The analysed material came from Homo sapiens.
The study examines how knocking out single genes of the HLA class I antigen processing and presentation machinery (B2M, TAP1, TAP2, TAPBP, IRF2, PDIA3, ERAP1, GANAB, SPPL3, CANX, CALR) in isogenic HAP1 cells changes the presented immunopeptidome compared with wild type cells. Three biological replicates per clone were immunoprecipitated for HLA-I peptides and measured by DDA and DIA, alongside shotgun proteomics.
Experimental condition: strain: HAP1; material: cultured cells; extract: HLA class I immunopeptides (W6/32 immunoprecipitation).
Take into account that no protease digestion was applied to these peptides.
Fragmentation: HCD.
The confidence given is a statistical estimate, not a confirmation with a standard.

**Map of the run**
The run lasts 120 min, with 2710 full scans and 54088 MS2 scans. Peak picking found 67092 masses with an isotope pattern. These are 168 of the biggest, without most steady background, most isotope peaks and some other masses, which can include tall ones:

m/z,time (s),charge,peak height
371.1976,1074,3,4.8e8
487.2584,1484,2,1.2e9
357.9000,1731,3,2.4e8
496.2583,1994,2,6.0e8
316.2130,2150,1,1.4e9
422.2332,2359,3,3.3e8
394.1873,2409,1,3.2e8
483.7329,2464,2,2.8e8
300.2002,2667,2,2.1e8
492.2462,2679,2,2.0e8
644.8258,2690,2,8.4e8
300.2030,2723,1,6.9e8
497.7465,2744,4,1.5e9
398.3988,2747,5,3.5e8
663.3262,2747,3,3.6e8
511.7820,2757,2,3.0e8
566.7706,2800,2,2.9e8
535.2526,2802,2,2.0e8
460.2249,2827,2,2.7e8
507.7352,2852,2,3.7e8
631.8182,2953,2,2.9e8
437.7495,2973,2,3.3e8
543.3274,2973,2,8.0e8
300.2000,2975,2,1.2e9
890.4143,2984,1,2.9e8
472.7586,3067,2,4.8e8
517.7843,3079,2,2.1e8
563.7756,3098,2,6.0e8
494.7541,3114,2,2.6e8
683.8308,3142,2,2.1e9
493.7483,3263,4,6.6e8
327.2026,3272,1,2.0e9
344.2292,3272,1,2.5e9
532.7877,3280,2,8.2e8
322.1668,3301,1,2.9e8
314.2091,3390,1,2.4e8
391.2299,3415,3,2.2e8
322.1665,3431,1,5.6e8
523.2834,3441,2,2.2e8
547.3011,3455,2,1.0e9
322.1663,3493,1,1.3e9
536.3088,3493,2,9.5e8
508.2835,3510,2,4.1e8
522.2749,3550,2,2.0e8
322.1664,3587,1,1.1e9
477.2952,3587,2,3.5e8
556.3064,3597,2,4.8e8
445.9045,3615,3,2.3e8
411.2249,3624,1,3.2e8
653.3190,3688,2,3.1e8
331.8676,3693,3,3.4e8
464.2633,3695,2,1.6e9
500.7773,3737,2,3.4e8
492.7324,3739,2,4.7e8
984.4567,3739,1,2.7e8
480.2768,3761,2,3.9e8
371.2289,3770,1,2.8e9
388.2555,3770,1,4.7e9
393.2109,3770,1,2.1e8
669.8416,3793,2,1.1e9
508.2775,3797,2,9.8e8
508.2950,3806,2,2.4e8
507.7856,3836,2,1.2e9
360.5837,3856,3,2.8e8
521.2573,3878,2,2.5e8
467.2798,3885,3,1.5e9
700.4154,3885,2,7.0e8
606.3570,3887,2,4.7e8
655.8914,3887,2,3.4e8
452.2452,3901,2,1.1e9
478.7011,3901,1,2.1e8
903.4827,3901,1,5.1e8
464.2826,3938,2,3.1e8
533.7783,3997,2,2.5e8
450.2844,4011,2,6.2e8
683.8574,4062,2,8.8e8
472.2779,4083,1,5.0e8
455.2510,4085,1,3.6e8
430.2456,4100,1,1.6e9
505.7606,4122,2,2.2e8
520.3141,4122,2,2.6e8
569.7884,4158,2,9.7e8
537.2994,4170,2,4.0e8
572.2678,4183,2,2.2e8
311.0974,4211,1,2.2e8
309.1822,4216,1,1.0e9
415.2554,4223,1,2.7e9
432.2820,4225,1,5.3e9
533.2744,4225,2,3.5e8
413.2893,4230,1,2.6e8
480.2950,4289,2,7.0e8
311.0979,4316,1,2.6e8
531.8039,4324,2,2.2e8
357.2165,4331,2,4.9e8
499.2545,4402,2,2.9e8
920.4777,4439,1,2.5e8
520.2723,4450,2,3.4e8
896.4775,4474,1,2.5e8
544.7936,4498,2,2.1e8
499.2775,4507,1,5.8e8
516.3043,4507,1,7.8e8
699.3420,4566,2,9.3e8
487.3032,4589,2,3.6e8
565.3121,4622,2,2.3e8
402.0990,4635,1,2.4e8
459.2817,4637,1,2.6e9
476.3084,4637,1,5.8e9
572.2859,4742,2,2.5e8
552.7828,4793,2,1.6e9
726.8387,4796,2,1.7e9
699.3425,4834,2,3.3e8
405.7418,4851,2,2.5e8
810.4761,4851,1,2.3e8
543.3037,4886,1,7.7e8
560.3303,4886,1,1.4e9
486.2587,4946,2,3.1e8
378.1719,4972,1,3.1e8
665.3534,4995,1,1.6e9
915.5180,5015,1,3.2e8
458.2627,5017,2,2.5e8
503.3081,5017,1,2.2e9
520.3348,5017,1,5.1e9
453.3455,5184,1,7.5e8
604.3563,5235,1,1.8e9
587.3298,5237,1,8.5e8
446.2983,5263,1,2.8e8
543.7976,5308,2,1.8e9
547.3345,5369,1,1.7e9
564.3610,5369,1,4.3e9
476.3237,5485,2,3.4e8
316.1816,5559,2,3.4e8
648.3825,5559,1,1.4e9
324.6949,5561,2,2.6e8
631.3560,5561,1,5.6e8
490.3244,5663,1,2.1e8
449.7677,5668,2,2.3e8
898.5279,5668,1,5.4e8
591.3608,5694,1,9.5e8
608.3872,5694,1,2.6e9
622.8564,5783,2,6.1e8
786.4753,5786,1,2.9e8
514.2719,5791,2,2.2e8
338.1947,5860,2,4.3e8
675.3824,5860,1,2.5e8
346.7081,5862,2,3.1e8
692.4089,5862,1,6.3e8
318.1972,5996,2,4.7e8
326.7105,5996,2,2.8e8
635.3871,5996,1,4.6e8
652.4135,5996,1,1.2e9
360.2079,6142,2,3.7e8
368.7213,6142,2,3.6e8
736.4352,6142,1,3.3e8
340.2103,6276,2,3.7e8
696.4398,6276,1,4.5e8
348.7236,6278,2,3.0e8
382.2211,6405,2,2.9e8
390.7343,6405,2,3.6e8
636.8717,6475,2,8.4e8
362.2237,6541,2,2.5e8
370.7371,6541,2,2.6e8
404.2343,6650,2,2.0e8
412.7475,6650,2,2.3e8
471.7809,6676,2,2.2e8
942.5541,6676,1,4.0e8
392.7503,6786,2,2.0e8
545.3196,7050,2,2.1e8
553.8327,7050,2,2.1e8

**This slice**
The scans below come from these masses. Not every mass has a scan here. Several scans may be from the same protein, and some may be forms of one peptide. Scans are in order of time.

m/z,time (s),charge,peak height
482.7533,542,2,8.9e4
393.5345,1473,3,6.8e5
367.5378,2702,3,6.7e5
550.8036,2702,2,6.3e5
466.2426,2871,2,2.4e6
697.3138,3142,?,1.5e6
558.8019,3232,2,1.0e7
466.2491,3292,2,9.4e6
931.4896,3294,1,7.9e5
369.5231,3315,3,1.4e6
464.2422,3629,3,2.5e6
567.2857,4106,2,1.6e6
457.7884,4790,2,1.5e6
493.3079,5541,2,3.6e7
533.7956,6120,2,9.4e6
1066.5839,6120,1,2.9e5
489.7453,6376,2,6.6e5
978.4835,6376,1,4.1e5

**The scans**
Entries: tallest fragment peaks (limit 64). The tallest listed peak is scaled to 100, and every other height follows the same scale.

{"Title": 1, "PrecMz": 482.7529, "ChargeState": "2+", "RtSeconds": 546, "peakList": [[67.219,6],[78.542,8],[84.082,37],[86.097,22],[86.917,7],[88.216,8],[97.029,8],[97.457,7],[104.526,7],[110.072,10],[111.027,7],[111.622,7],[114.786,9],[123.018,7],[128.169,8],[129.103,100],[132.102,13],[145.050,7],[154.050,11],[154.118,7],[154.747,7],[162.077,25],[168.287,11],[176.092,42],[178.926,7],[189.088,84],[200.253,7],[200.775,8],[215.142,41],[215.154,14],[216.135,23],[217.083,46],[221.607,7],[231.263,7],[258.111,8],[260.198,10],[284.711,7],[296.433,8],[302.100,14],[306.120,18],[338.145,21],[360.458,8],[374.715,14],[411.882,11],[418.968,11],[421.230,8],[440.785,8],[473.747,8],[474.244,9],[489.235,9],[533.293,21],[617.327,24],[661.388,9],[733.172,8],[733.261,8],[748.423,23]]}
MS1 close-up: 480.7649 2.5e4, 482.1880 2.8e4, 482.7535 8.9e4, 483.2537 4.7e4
Annotated peaks: 132.10 y(1); 260.20 y(2); 533.29 y(5); 661.39 y(6); 748.42 y(7); 374.72 y(7)++; 217.08 b(2); 189.09 a(2); 473.75 precursor-H2O++; 84.08 imm K-NH3; 86.10 imm L/I; 474.24 precursor-H2O++ isotope
Match: SESKSGEKL, 99%
From: Activity-dependent neuroprotector homeobox protein 2 (ADNP2, Q6IQ32)

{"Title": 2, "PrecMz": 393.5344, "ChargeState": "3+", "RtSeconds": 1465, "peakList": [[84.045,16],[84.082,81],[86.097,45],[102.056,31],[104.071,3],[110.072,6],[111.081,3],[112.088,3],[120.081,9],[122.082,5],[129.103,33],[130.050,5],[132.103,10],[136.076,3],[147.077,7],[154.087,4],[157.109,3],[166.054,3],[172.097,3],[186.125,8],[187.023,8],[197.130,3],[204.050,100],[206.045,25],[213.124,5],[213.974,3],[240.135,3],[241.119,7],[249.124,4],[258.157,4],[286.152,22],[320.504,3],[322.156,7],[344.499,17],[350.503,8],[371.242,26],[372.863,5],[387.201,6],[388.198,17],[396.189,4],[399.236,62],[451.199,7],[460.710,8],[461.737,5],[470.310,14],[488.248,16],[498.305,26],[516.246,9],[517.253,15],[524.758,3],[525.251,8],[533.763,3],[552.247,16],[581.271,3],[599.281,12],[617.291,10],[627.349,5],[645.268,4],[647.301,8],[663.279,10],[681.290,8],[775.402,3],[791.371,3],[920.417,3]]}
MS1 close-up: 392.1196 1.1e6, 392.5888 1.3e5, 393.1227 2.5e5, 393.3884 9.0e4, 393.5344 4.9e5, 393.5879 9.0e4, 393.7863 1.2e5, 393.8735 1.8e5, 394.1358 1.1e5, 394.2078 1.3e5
Annotated peaks: 166.05 y(1); 322.16 y(2); 451.20 y(3); 552.25 y(4); 681.29 y(5); 286.15 b(2); 399.24 b(3); 498.31 b(4); 627.35 b(5); 387.20 y(3)-CH4SO; 488.25 y(4)-CH4SO; 617.29 y(5)-CH4SO; 663.28 y(5)-H2O; 258.16 a(2); 371.24 a(3); 470.31 a(4); 516.25 internal ETER; 84.05 imm E-H2O; 86.10 imm L/I; 102.06 imm E; 112.09 imm R-NH3
Match: REIVETERM(ox), 99%
From: Pleckstrin homology domain-containing family G member 3 (PLEKHG3, A1L390)

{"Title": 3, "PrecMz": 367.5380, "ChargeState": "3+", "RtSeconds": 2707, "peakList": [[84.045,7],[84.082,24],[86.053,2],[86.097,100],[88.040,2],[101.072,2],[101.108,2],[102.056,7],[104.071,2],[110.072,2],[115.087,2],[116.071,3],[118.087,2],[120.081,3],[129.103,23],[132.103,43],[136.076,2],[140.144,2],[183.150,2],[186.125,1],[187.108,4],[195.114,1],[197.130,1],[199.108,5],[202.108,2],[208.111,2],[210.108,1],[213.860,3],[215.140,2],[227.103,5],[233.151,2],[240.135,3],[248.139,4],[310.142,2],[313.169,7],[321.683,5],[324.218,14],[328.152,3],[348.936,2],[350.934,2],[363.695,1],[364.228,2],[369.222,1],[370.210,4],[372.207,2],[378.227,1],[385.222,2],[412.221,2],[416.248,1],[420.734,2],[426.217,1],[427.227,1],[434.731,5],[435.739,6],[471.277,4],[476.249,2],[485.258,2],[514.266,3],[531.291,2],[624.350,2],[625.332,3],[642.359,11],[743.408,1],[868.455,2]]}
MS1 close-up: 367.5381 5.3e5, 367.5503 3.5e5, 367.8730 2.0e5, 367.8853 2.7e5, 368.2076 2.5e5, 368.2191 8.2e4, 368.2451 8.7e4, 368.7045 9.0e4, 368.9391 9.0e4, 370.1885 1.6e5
Annotated peaks: 132.10 y(1); 233.15 y(2); 642.36 b(5); 321.68 b(5)++; 370.21 b(6)++; 868.46 b(7); 434.73 b(7)++; 485.26 b(8)++; 215.14 y(2)-H2O; 240.14 b(2)-H2O; 624.35 b(5)-H2O; 625.33 b(5)-NH3; 313.17 b(5)-NH3++; 426.22 b(7)-NH3++; 476.25 b(8)-H2O++; 101.11 a(1); 199.11 internal PE-CO; 227.10 internal PE; 310.14 internal PET-H2O; 328.15 internal PET; 385.22 internal RLD; 514.27 internal ERLD; 84.05 imm E-H2O; 84.08 imm K-NH3; 86.10 imm L/I; 88.04 imm D; 102.06 imm E
Match: KERLDPETL, 95%
From: THO complex subunit 2 (THOC2, Q8NI27)

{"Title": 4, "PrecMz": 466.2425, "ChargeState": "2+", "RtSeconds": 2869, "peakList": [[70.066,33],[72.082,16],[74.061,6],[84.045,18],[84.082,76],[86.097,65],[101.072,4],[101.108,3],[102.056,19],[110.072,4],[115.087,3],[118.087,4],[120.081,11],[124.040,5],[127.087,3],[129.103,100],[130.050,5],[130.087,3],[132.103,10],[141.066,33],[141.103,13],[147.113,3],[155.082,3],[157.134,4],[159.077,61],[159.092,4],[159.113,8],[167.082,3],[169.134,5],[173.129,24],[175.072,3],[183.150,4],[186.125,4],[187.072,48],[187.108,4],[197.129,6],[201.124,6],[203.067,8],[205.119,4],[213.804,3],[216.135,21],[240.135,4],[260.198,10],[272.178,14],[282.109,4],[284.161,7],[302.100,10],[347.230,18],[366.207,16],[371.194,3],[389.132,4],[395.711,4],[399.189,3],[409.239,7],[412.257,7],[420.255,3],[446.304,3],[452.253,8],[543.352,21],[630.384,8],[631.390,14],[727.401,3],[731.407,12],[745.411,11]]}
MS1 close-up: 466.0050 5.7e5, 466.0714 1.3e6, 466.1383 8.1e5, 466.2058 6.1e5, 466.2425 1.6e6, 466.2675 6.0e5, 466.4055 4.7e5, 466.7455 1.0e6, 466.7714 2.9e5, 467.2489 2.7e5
Annotated peaks: 132.10 y(1); 260.20 y(2); 347.23 y(3); 446.30 y(4); 543.35 y(5); 272.18 y(5)++; 630.38 y(6); 745.41 y(7); 187.07 b(2); 302.10 b(3); 389.13 b(4); 727.40 y(7)-H2O; 159.08 a(2); 284.16 internal SPV; 371.19 internal SPVS; 399.19 internal DSPV; 412.26 internal PVSK; 70.07 imm P; 72.08 imm V; 84.05 imm E-H2O; 84.08 imm K-NH3; 86.10 imm L/I; 101.11 imm K; 102.06 imm E
Match: GEDSPVSKL, 99%
From: Aminopeptidase RNPEPL1 (RNPEPL1, Q9HAU8)

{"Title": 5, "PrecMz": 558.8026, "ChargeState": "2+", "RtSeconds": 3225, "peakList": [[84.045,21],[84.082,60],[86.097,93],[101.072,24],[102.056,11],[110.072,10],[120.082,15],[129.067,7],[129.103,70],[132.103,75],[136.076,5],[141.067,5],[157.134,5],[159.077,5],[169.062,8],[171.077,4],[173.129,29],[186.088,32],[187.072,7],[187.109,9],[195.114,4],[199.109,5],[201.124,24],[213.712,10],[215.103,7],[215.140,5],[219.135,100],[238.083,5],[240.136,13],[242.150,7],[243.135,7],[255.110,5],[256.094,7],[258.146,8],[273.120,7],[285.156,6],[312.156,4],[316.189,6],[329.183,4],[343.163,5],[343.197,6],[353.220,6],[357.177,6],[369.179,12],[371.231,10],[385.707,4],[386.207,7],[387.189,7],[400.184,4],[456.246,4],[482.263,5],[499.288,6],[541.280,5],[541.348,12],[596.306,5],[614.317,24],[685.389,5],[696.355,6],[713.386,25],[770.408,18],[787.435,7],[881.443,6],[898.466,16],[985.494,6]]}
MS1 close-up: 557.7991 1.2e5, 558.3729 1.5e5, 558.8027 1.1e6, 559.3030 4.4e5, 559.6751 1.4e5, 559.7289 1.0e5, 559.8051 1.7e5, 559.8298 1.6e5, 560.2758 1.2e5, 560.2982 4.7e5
Annotated peaks: 132.10 y(1); 219.14 y(2); 258.15 b(2); 371.23 b(3); 499.29 b(4); 614.32 b(5); 713.39 b(6); 770.41 b(7); 385.71 b(7)++; 898.47 b(8); 985.49 b(9); 201.12 y(2)-H2O; 329.18 y(3)-H2O; 386.21 y(4)-H2O; 387.19 y(4)-NH3; 240.14 b(2)-H2O; 353.22 b(3)-H2O; 482.26 b(4)-NH3; 596.31 b(5)-H2O; 696.36 b(6)-NH3; 881.44 b(8)-NH3; 685.39 a(6); 186.09 internal GQ; 187.11 internal DV-CO; 215.10 internal DV; 215.14 internal EL-CO; 242.15 internal LQ; 243.14 internal EL; 255.11 internal GQS-H2O; 273.12 internal GQS; 285.16 internal VGQ; 343.16 internal QDV; 357.18 internal LQD; 400.18 internal QDVG; 456.25 internal LQDV; 84.05 imm E-H2O; 84.08 imm K-NH3; 86.10 imm L/I; 101.07 imm Q; 102.06 imm E
Match: KELQDVGQSL, 99%
From: Spindle assembly abnormal protein 6 homolog (SASS6, Q6UVJ0)

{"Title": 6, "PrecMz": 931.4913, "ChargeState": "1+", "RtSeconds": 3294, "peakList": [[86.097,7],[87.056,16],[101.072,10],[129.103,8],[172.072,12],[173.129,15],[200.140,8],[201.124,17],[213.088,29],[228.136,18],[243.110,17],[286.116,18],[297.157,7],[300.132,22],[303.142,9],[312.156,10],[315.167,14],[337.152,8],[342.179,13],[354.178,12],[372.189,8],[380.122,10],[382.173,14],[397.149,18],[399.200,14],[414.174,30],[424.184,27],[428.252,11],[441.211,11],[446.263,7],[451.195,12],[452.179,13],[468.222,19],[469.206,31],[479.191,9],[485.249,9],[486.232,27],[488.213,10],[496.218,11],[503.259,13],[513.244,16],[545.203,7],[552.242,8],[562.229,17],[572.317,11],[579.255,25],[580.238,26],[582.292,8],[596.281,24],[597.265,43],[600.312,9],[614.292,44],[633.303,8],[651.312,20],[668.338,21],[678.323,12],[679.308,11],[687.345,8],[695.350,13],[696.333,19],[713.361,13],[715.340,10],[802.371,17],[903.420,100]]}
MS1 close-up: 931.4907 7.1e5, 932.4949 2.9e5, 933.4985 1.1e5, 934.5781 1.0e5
Annotated peaks: 446.26 y(4); 201.12 b(2); 315.17 b(3); 372.19 b(4); 486.23 b(5); 614.29 b(6); 713.36 b(7); 428.25 y(4)-H2O; 354.18 b(4)-H2O; 468.22 b(5)-H2O; 469.21 b(5)-NH3; 596.28 b(6)-H2O; 597.27 b(6)-NH3; 695.35 b(7)-H2O; 696.33 b(7)-NH3; 173.13 a(2); 286.12 internal NGN; 300.13 internal GNQ; 342.18 internal NQV; 399.20 internal LNGN; 414.17 internal NGNQ; 86.10 imm L/I; 87.06 imm N; 101.07 imm Q
Match: SLNGNQVTV, 99%
From: Glutamine and serine-rich protein 1 (QSER1, Q2KHR3)

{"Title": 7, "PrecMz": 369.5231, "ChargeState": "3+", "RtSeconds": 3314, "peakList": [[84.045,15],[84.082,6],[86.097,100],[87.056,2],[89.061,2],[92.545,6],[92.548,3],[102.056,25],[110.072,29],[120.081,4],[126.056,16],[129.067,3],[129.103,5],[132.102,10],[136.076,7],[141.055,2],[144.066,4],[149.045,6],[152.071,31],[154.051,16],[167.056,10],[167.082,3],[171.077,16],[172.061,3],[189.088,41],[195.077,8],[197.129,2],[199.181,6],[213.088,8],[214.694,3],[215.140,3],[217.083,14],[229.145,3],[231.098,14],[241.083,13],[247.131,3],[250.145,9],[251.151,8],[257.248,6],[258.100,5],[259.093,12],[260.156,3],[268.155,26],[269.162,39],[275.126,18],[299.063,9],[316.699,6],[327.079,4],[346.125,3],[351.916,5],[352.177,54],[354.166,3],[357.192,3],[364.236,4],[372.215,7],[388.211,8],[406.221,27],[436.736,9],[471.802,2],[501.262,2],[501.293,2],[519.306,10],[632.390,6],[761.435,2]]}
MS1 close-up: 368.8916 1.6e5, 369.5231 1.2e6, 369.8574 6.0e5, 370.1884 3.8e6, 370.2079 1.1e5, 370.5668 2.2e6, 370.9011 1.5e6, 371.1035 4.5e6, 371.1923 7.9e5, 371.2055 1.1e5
Annotated peaks: 132.10 y(1); 269.16 y(2); 406.22 y(3); 519.31 y(4); 260.16 y(4)++; 632.39 y(5); 316.70 y(5)++; 761.44 y(6); 217.08 b(2); 346.13 b(3); 251.15 y(2)-H2O; 388.21 y(3)-H2O; 501.29 y(4)-H2O; 372.22 y(6)-H2O++; 436.74 y(7)-H2O++; 501.26 y(8)-H2O++; 189.09 a(2); 231.10 internal EE-CO; 241.08 internal EE-H2O; 247.13 internal HH-CO; 259.09 internal EE; 275.13 internal HH; 364.24 internal LIH; 84.05 imm E-H2O; 86.10 imm L/I; 102.06 imm E; 110.07 imm H
Match: SEEELIHHL, 99%
From: Activity-dependent neuroprotector homeobox protein 2 (ADNP2, Q6IQ32)

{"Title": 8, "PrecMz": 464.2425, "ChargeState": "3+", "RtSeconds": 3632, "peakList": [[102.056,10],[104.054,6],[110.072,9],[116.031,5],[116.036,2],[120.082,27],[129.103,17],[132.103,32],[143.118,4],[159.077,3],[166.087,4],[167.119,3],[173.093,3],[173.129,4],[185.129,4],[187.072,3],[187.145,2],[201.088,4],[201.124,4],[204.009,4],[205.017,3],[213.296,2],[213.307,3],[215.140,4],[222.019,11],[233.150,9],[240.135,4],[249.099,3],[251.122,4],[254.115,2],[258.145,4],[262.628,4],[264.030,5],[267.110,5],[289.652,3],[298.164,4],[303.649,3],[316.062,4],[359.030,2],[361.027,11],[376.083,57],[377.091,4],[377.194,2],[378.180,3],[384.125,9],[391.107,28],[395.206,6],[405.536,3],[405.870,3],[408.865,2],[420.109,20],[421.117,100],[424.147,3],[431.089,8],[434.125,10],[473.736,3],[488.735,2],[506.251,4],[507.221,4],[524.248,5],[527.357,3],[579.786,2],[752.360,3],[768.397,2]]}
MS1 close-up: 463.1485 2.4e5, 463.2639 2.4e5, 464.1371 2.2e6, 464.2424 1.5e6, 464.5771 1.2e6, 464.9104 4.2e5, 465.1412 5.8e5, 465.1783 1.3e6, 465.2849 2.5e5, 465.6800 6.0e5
Annotated peaks: 132.10 y(1); 233.15 y(2); 768.40 y(6); 258.15 b(2); 395.21 b(3); 524.25 b(4); 262.63 b(4)++; 752.36 b(6); 506.25 b(8)++; 579.79 b(9)++; 215.14 y(2)-H2O; 240.14 b(2)-H2O; 377.19 b(3)-H2O; 378.18 b(3)-NH3; 507.22 b(4)-NH3; 254.12 b(4)-NH3++; 303.65 b(5)-NH3++; 102.06 imm E; 104.05 imm M; 110.07 imm H; 120.08 imm F
Match: KEHEVEKMFTL, 99%
From: Vacuolar protein sorting-associated protein 33A (VPS33A, Q96AX1)

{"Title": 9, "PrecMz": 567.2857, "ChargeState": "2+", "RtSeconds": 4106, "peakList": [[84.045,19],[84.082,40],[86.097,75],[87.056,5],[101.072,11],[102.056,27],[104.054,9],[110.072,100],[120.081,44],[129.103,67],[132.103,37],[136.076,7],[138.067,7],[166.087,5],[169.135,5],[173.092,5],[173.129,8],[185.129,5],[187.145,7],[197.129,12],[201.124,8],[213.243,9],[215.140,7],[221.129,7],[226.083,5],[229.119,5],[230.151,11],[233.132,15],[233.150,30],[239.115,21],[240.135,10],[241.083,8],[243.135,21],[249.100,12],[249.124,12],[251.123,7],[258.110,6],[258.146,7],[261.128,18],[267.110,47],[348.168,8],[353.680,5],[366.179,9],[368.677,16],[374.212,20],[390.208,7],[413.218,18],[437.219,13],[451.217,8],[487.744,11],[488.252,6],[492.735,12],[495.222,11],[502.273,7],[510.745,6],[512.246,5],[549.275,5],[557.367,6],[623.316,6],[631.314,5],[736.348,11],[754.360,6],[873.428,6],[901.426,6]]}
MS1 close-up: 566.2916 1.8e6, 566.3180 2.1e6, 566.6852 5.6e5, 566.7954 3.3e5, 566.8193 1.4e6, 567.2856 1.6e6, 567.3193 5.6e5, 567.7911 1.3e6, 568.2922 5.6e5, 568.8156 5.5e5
Against scan 8, this peptide measures about 257.15 Da lighter. The peaks in common include scan 8's y(1) and y(2). Moved by the same mass, divided by the ion's charge: that scan's b(6) to 495.22 (b(4) here), b(9)++ to 451.22 (b(7)++ here).
Annotated peaks: 132.10 y(1); 233.15 y(2); 267.11 b(2); 366.18 b(3); 495.22 b(4); 623.32 b(5); 754.36 b(6); 901.43 b(7); 451.22 b(7)++; 215.14 y(2)-H2O; 249.10 b(2)-H2O; 348.17 b(3)-H2O; 736.35 b(6)-H2O; 368.68 b(6)-H2O++; 492.74 b(8)-H2O++; 239.12 a(2); 873.43 a(7); 201.12 internal EV-CO; 221.13 internal FT-CO; 229.12 internal EV; 230.15 internal EK-CO; 240.14 internal EK-H2O; 249.12 internal FT; 258.15 internal EK; 488.25 internal VEKM; 84.05 imm E-H2O; 84.08 imm K-NH3; 86.10 imm L/I; 102.06 imm E; 104.05 imm M; 110.07 imm H; 120.08 imm F
Match: HEVEKMFTL, 90%
From: Vacuolar protein sorting-associated protein 33A (VPS33A, Q96AX1)

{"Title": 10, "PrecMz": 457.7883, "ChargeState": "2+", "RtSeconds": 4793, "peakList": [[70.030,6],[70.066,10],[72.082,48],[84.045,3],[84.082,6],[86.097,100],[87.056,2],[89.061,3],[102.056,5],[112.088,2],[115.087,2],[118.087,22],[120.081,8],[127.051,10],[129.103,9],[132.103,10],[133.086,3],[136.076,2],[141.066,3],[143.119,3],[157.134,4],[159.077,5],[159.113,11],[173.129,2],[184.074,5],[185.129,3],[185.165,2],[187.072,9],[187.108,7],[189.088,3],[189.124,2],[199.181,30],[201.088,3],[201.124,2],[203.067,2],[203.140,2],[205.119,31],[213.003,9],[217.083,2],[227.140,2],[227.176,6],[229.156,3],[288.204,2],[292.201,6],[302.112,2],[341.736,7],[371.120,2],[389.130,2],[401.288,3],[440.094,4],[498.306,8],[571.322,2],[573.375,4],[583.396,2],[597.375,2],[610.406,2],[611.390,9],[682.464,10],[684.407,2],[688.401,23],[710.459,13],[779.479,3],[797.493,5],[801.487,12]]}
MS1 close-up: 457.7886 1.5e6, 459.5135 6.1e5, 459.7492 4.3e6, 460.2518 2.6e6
Annotated peaks: 118.09 y(1); 205.12 y(2); 573.38 y(5); 688.40 y(6); 801.49 y(7); 227.18 b(2); 498.31 b(4); 611.39 b(5); 710.46 b(6); 797.49 b(7); 187.11 y(2)-H2O; 779.48 b(7)-H2O; 199.18 a(2); 583.40 a(5); 682.46 a(6); 72.08 imm V; 86.10 imm L/I; 112.09 imm R-NH3
Match: LLDRIVSV, 99%
From: Nuclear pore complex protein Nup205 (NUP205, Q92621)

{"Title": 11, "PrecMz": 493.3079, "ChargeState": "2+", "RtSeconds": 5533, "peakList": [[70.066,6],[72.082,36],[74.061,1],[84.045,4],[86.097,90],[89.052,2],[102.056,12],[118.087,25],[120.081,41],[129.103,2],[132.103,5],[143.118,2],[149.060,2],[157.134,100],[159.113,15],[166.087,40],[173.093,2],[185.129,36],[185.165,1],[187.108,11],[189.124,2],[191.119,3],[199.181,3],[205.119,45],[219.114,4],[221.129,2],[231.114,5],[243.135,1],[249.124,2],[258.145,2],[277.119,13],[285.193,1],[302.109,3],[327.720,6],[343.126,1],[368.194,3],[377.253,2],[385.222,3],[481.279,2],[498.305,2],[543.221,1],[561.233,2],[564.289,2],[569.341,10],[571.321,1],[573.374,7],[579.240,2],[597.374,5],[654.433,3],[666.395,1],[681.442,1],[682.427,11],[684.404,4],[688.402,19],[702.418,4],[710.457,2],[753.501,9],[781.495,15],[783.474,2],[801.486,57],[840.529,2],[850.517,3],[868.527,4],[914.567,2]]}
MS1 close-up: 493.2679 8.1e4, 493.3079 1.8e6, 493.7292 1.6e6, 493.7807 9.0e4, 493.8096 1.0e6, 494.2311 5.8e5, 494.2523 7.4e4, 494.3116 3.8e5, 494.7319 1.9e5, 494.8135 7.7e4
Against scan 10, this peptide measures about 71.04 Da heavier. Recurring here: scan 10's y(1), y(2), y(5), y(6) and y(7). Shifted by that mass: that scan's b(4) to 569.34 (b(5) here), b(5) to 682.43 (b(6) here), b(6) to 781.50 (b(7) here), b(7) to 868.53 (b(8) here).
Annotated peaks: 118.09 y(1); 205.12 y(2); 573.37 y(5); 688.40 y(6); 801.49 y(7); 914.57 y(8); 185.13 b(2); 569.34 b(5); 682.43 b(6); 781.50 b(7); 868.53 b(8); 187.11 y(2)-H2O; 783.47 y(7)-H2O; 850.52 b(8)-H2O; 157.13 a(2); 654.43 a(6); 753.50 a(7); 840.53 a(8); 385.22 internal LDR; 498.31 internal LLDR; 72.08 imm V; 86.10 imm L/I
Match: ALLDRIVSV, 99%
From: Nuclear pore complex protein Nup205 (NUP205, Q92621)

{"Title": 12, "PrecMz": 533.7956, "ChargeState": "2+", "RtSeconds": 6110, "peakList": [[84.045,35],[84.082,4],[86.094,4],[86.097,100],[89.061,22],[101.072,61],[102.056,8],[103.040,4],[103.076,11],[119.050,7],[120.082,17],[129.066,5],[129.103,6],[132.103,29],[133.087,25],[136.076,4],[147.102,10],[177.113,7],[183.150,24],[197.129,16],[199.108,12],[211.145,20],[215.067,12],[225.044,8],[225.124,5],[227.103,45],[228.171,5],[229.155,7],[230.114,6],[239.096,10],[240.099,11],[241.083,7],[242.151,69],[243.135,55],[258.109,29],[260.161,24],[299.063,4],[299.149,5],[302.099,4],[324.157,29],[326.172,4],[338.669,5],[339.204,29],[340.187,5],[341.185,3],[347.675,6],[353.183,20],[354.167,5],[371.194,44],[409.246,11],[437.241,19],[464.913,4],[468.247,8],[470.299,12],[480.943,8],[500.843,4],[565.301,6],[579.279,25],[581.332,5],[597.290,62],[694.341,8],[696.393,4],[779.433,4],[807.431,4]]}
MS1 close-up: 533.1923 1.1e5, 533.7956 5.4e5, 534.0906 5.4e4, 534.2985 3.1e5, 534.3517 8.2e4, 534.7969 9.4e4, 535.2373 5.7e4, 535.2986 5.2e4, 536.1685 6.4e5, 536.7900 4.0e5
Annotated peaks: 132.10 y(1); 260.16 y(2); 470.30 y(4); 696.39 y(6); 258.11 b(2); 371.19 b(3); 468.25 b(4); 597.29 b(5); 694.34 b(6); 807.43 b(7); 242.15 y(2)-H2O; 243.14 y(2)-NH3; 581.33 y(5)-H2O; 240.10 b(2)-H2O; 241.08 b(2)-NH3; 353.18 b(3)-H2O; 354.17 b(3)-NH3; 579.28 b(5)-H2O; 101.07 a(1); 230.11 a(2); 779.43 a(7); 183.15 internal IP-CO; 199.11 internal PE-CO; 211.15 internal IP; 227.10 internal PE; 324.16 internal PEP; 339.20 internal PLQ; 340.19 internal EIP; 437.24 internal IPEP; 565.30 internal PEPLQ; 84.05 imm E-H2O; 86.10 imm L/I; 102.06 imm E
Match: QEIPEPLQL, 99%
From: Nuclear pore complex protein Nup205 (NUP205, Q92621)

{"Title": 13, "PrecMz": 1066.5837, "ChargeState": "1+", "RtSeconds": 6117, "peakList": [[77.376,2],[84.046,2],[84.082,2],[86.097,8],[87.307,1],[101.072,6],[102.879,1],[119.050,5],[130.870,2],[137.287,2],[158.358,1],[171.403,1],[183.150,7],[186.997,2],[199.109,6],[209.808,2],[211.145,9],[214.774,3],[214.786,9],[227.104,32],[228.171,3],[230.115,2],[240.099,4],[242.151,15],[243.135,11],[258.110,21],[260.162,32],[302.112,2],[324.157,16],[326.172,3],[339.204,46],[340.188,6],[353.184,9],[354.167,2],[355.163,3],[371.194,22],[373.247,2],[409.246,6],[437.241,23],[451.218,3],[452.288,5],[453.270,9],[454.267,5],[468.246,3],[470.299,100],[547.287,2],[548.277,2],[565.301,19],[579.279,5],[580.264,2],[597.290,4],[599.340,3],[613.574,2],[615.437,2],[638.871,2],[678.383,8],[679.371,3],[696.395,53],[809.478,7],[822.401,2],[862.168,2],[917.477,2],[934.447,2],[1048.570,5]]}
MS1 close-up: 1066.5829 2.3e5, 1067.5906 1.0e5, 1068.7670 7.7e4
Same neutral mass as scan 12, in a different charge state and at about the same time. Shared peaks include scan 12's b(2), b(3), b(4), b(5), y(2), y(4) and y(6).
Annotated peaks: 260.16 y(2); 373.25 y(3); 470.30 y(4); 599.34 y(5); 696.40 y(6); 809.48 y(7); 258.11 b(2); 371.19 b(3); 468.25 b(4); 597.29 b(5); 242.15 y(2)-H2O; 452.29 y(4)-H2O; 453.27 y(4)-NH3; 678.38 y(6)-H2O; 679.37 y(6)-NH3; 451.22 b(4)-NH3; 579.28 b(5)-H2O; 580.26 b(5)-NH3; 917.48 b(8)-H2O; 101.07 a(1); 230.12 a(2); 1048.57 precursor-H2O; 183.15 internal IP-CO; 199.11 internal PE-CO; 211.15 internal IP; 227.10 internal PE; 243.14 internal EI; 324.16 internal PEP; 339.20 internal PLQ; 340.19 internal EIP; 437.24 internal IPEP; 565.30 internal PEPLQ; 84.05 imm E-H2O; 86.10 imm L/I
Match: QEIPEPLQL, 99%
From: Nuclear pore complex protein Nup205 (NUP205, Q92621)

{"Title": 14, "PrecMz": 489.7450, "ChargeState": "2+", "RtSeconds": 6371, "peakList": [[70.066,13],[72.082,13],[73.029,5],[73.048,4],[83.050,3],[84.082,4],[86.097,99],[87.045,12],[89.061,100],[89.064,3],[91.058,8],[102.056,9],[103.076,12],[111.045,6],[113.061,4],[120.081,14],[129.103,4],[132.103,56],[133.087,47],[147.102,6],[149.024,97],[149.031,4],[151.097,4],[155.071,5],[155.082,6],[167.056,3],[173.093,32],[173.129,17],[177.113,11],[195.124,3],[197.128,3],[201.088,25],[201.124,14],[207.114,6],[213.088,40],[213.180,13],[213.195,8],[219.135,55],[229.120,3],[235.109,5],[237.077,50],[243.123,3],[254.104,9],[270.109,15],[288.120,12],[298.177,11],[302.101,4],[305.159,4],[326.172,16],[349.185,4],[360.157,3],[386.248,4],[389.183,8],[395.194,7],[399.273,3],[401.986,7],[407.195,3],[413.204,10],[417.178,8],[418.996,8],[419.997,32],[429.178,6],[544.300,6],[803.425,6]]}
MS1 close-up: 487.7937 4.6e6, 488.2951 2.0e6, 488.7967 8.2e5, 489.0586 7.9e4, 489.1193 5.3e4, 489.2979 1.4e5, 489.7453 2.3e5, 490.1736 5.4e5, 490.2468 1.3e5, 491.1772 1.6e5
Annotated peaks: 132.10 y(1); 219.14 y(2); 544.30 y(5); 201.09 b(2); 288.12 b(3); 201.12 y(2)-H2O; 270.11 b(3)-H2O; 417.18 b(4)-H2O; 173.09 a(2); 326.17 internal PDI; 360.16 internal FPD; 413.20 internal PDIS; 70.07 imm P; 86.10 imm L/I; 102.06 imm E; 120.08 imm F
Match: AESFPDISL, 99%
From: Early growth response protein 1 (EGR1, P18146)

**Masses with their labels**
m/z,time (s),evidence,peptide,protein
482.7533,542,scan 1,SESKSGEKL,ADNP2
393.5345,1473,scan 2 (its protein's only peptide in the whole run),REIVETERM(ox),PLEKHG3 (rests on one peptide)
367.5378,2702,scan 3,KERLDPETL,THOC2
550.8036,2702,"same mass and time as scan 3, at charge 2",KERLDPETL,THOC2
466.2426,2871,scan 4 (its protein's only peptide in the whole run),GEDSPVSKL,RNPEPL1 (rests on one peptide)
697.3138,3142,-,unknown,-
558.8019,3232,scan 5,KELQDVGQSL,SASS6
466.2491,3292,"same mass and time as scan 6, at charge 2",SLNGNQVTV,QSER1
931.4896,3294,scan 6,SLNGNQVTV,QSER1
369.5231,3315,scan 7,SEEELIHHL,ADNP2
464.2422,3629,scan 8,KEHEVEKMFTL,VPS33A
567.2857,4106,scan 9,HEVEKMFTL,VPS33A
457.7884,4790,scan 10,LLDRIVSV,NUP205
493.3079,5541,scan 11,ALLDRIVSV,NUP205
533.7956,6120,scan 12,QEIPEPLQL,NUP205
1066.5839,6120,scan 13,QEIPEPLQL,NUP205
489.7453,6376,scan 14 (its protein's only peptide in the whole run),AESFPDISL,EGR1 (rests on one peptide)
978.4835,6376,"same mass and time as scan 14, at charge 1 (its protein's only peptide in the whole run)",AESFPDISL,EGR1 (rests on one peptide)

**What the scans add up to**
- Scans 1 and 7: 2 peptides of Activity-dependent neuroprotector homeobox protein 2 (ADNP2, Q6IQ32). These scans cover residues 719-727 and 757-765 of its 1131 residues.
- Scans 8 and 9: 2 peptides of Vacuolar protein sorting-associated protein 33A (VPS33A, Q96AX1). These scans cover residues 56-66 of its 596 residues.
- Scans 10, 11, 12 and 13: 3 peptides of Nuclear pore complex protein Nup205 (NUP205, Q92621). These scans cover residues 1193-1201 and 1498-1506 of its 2012 residues.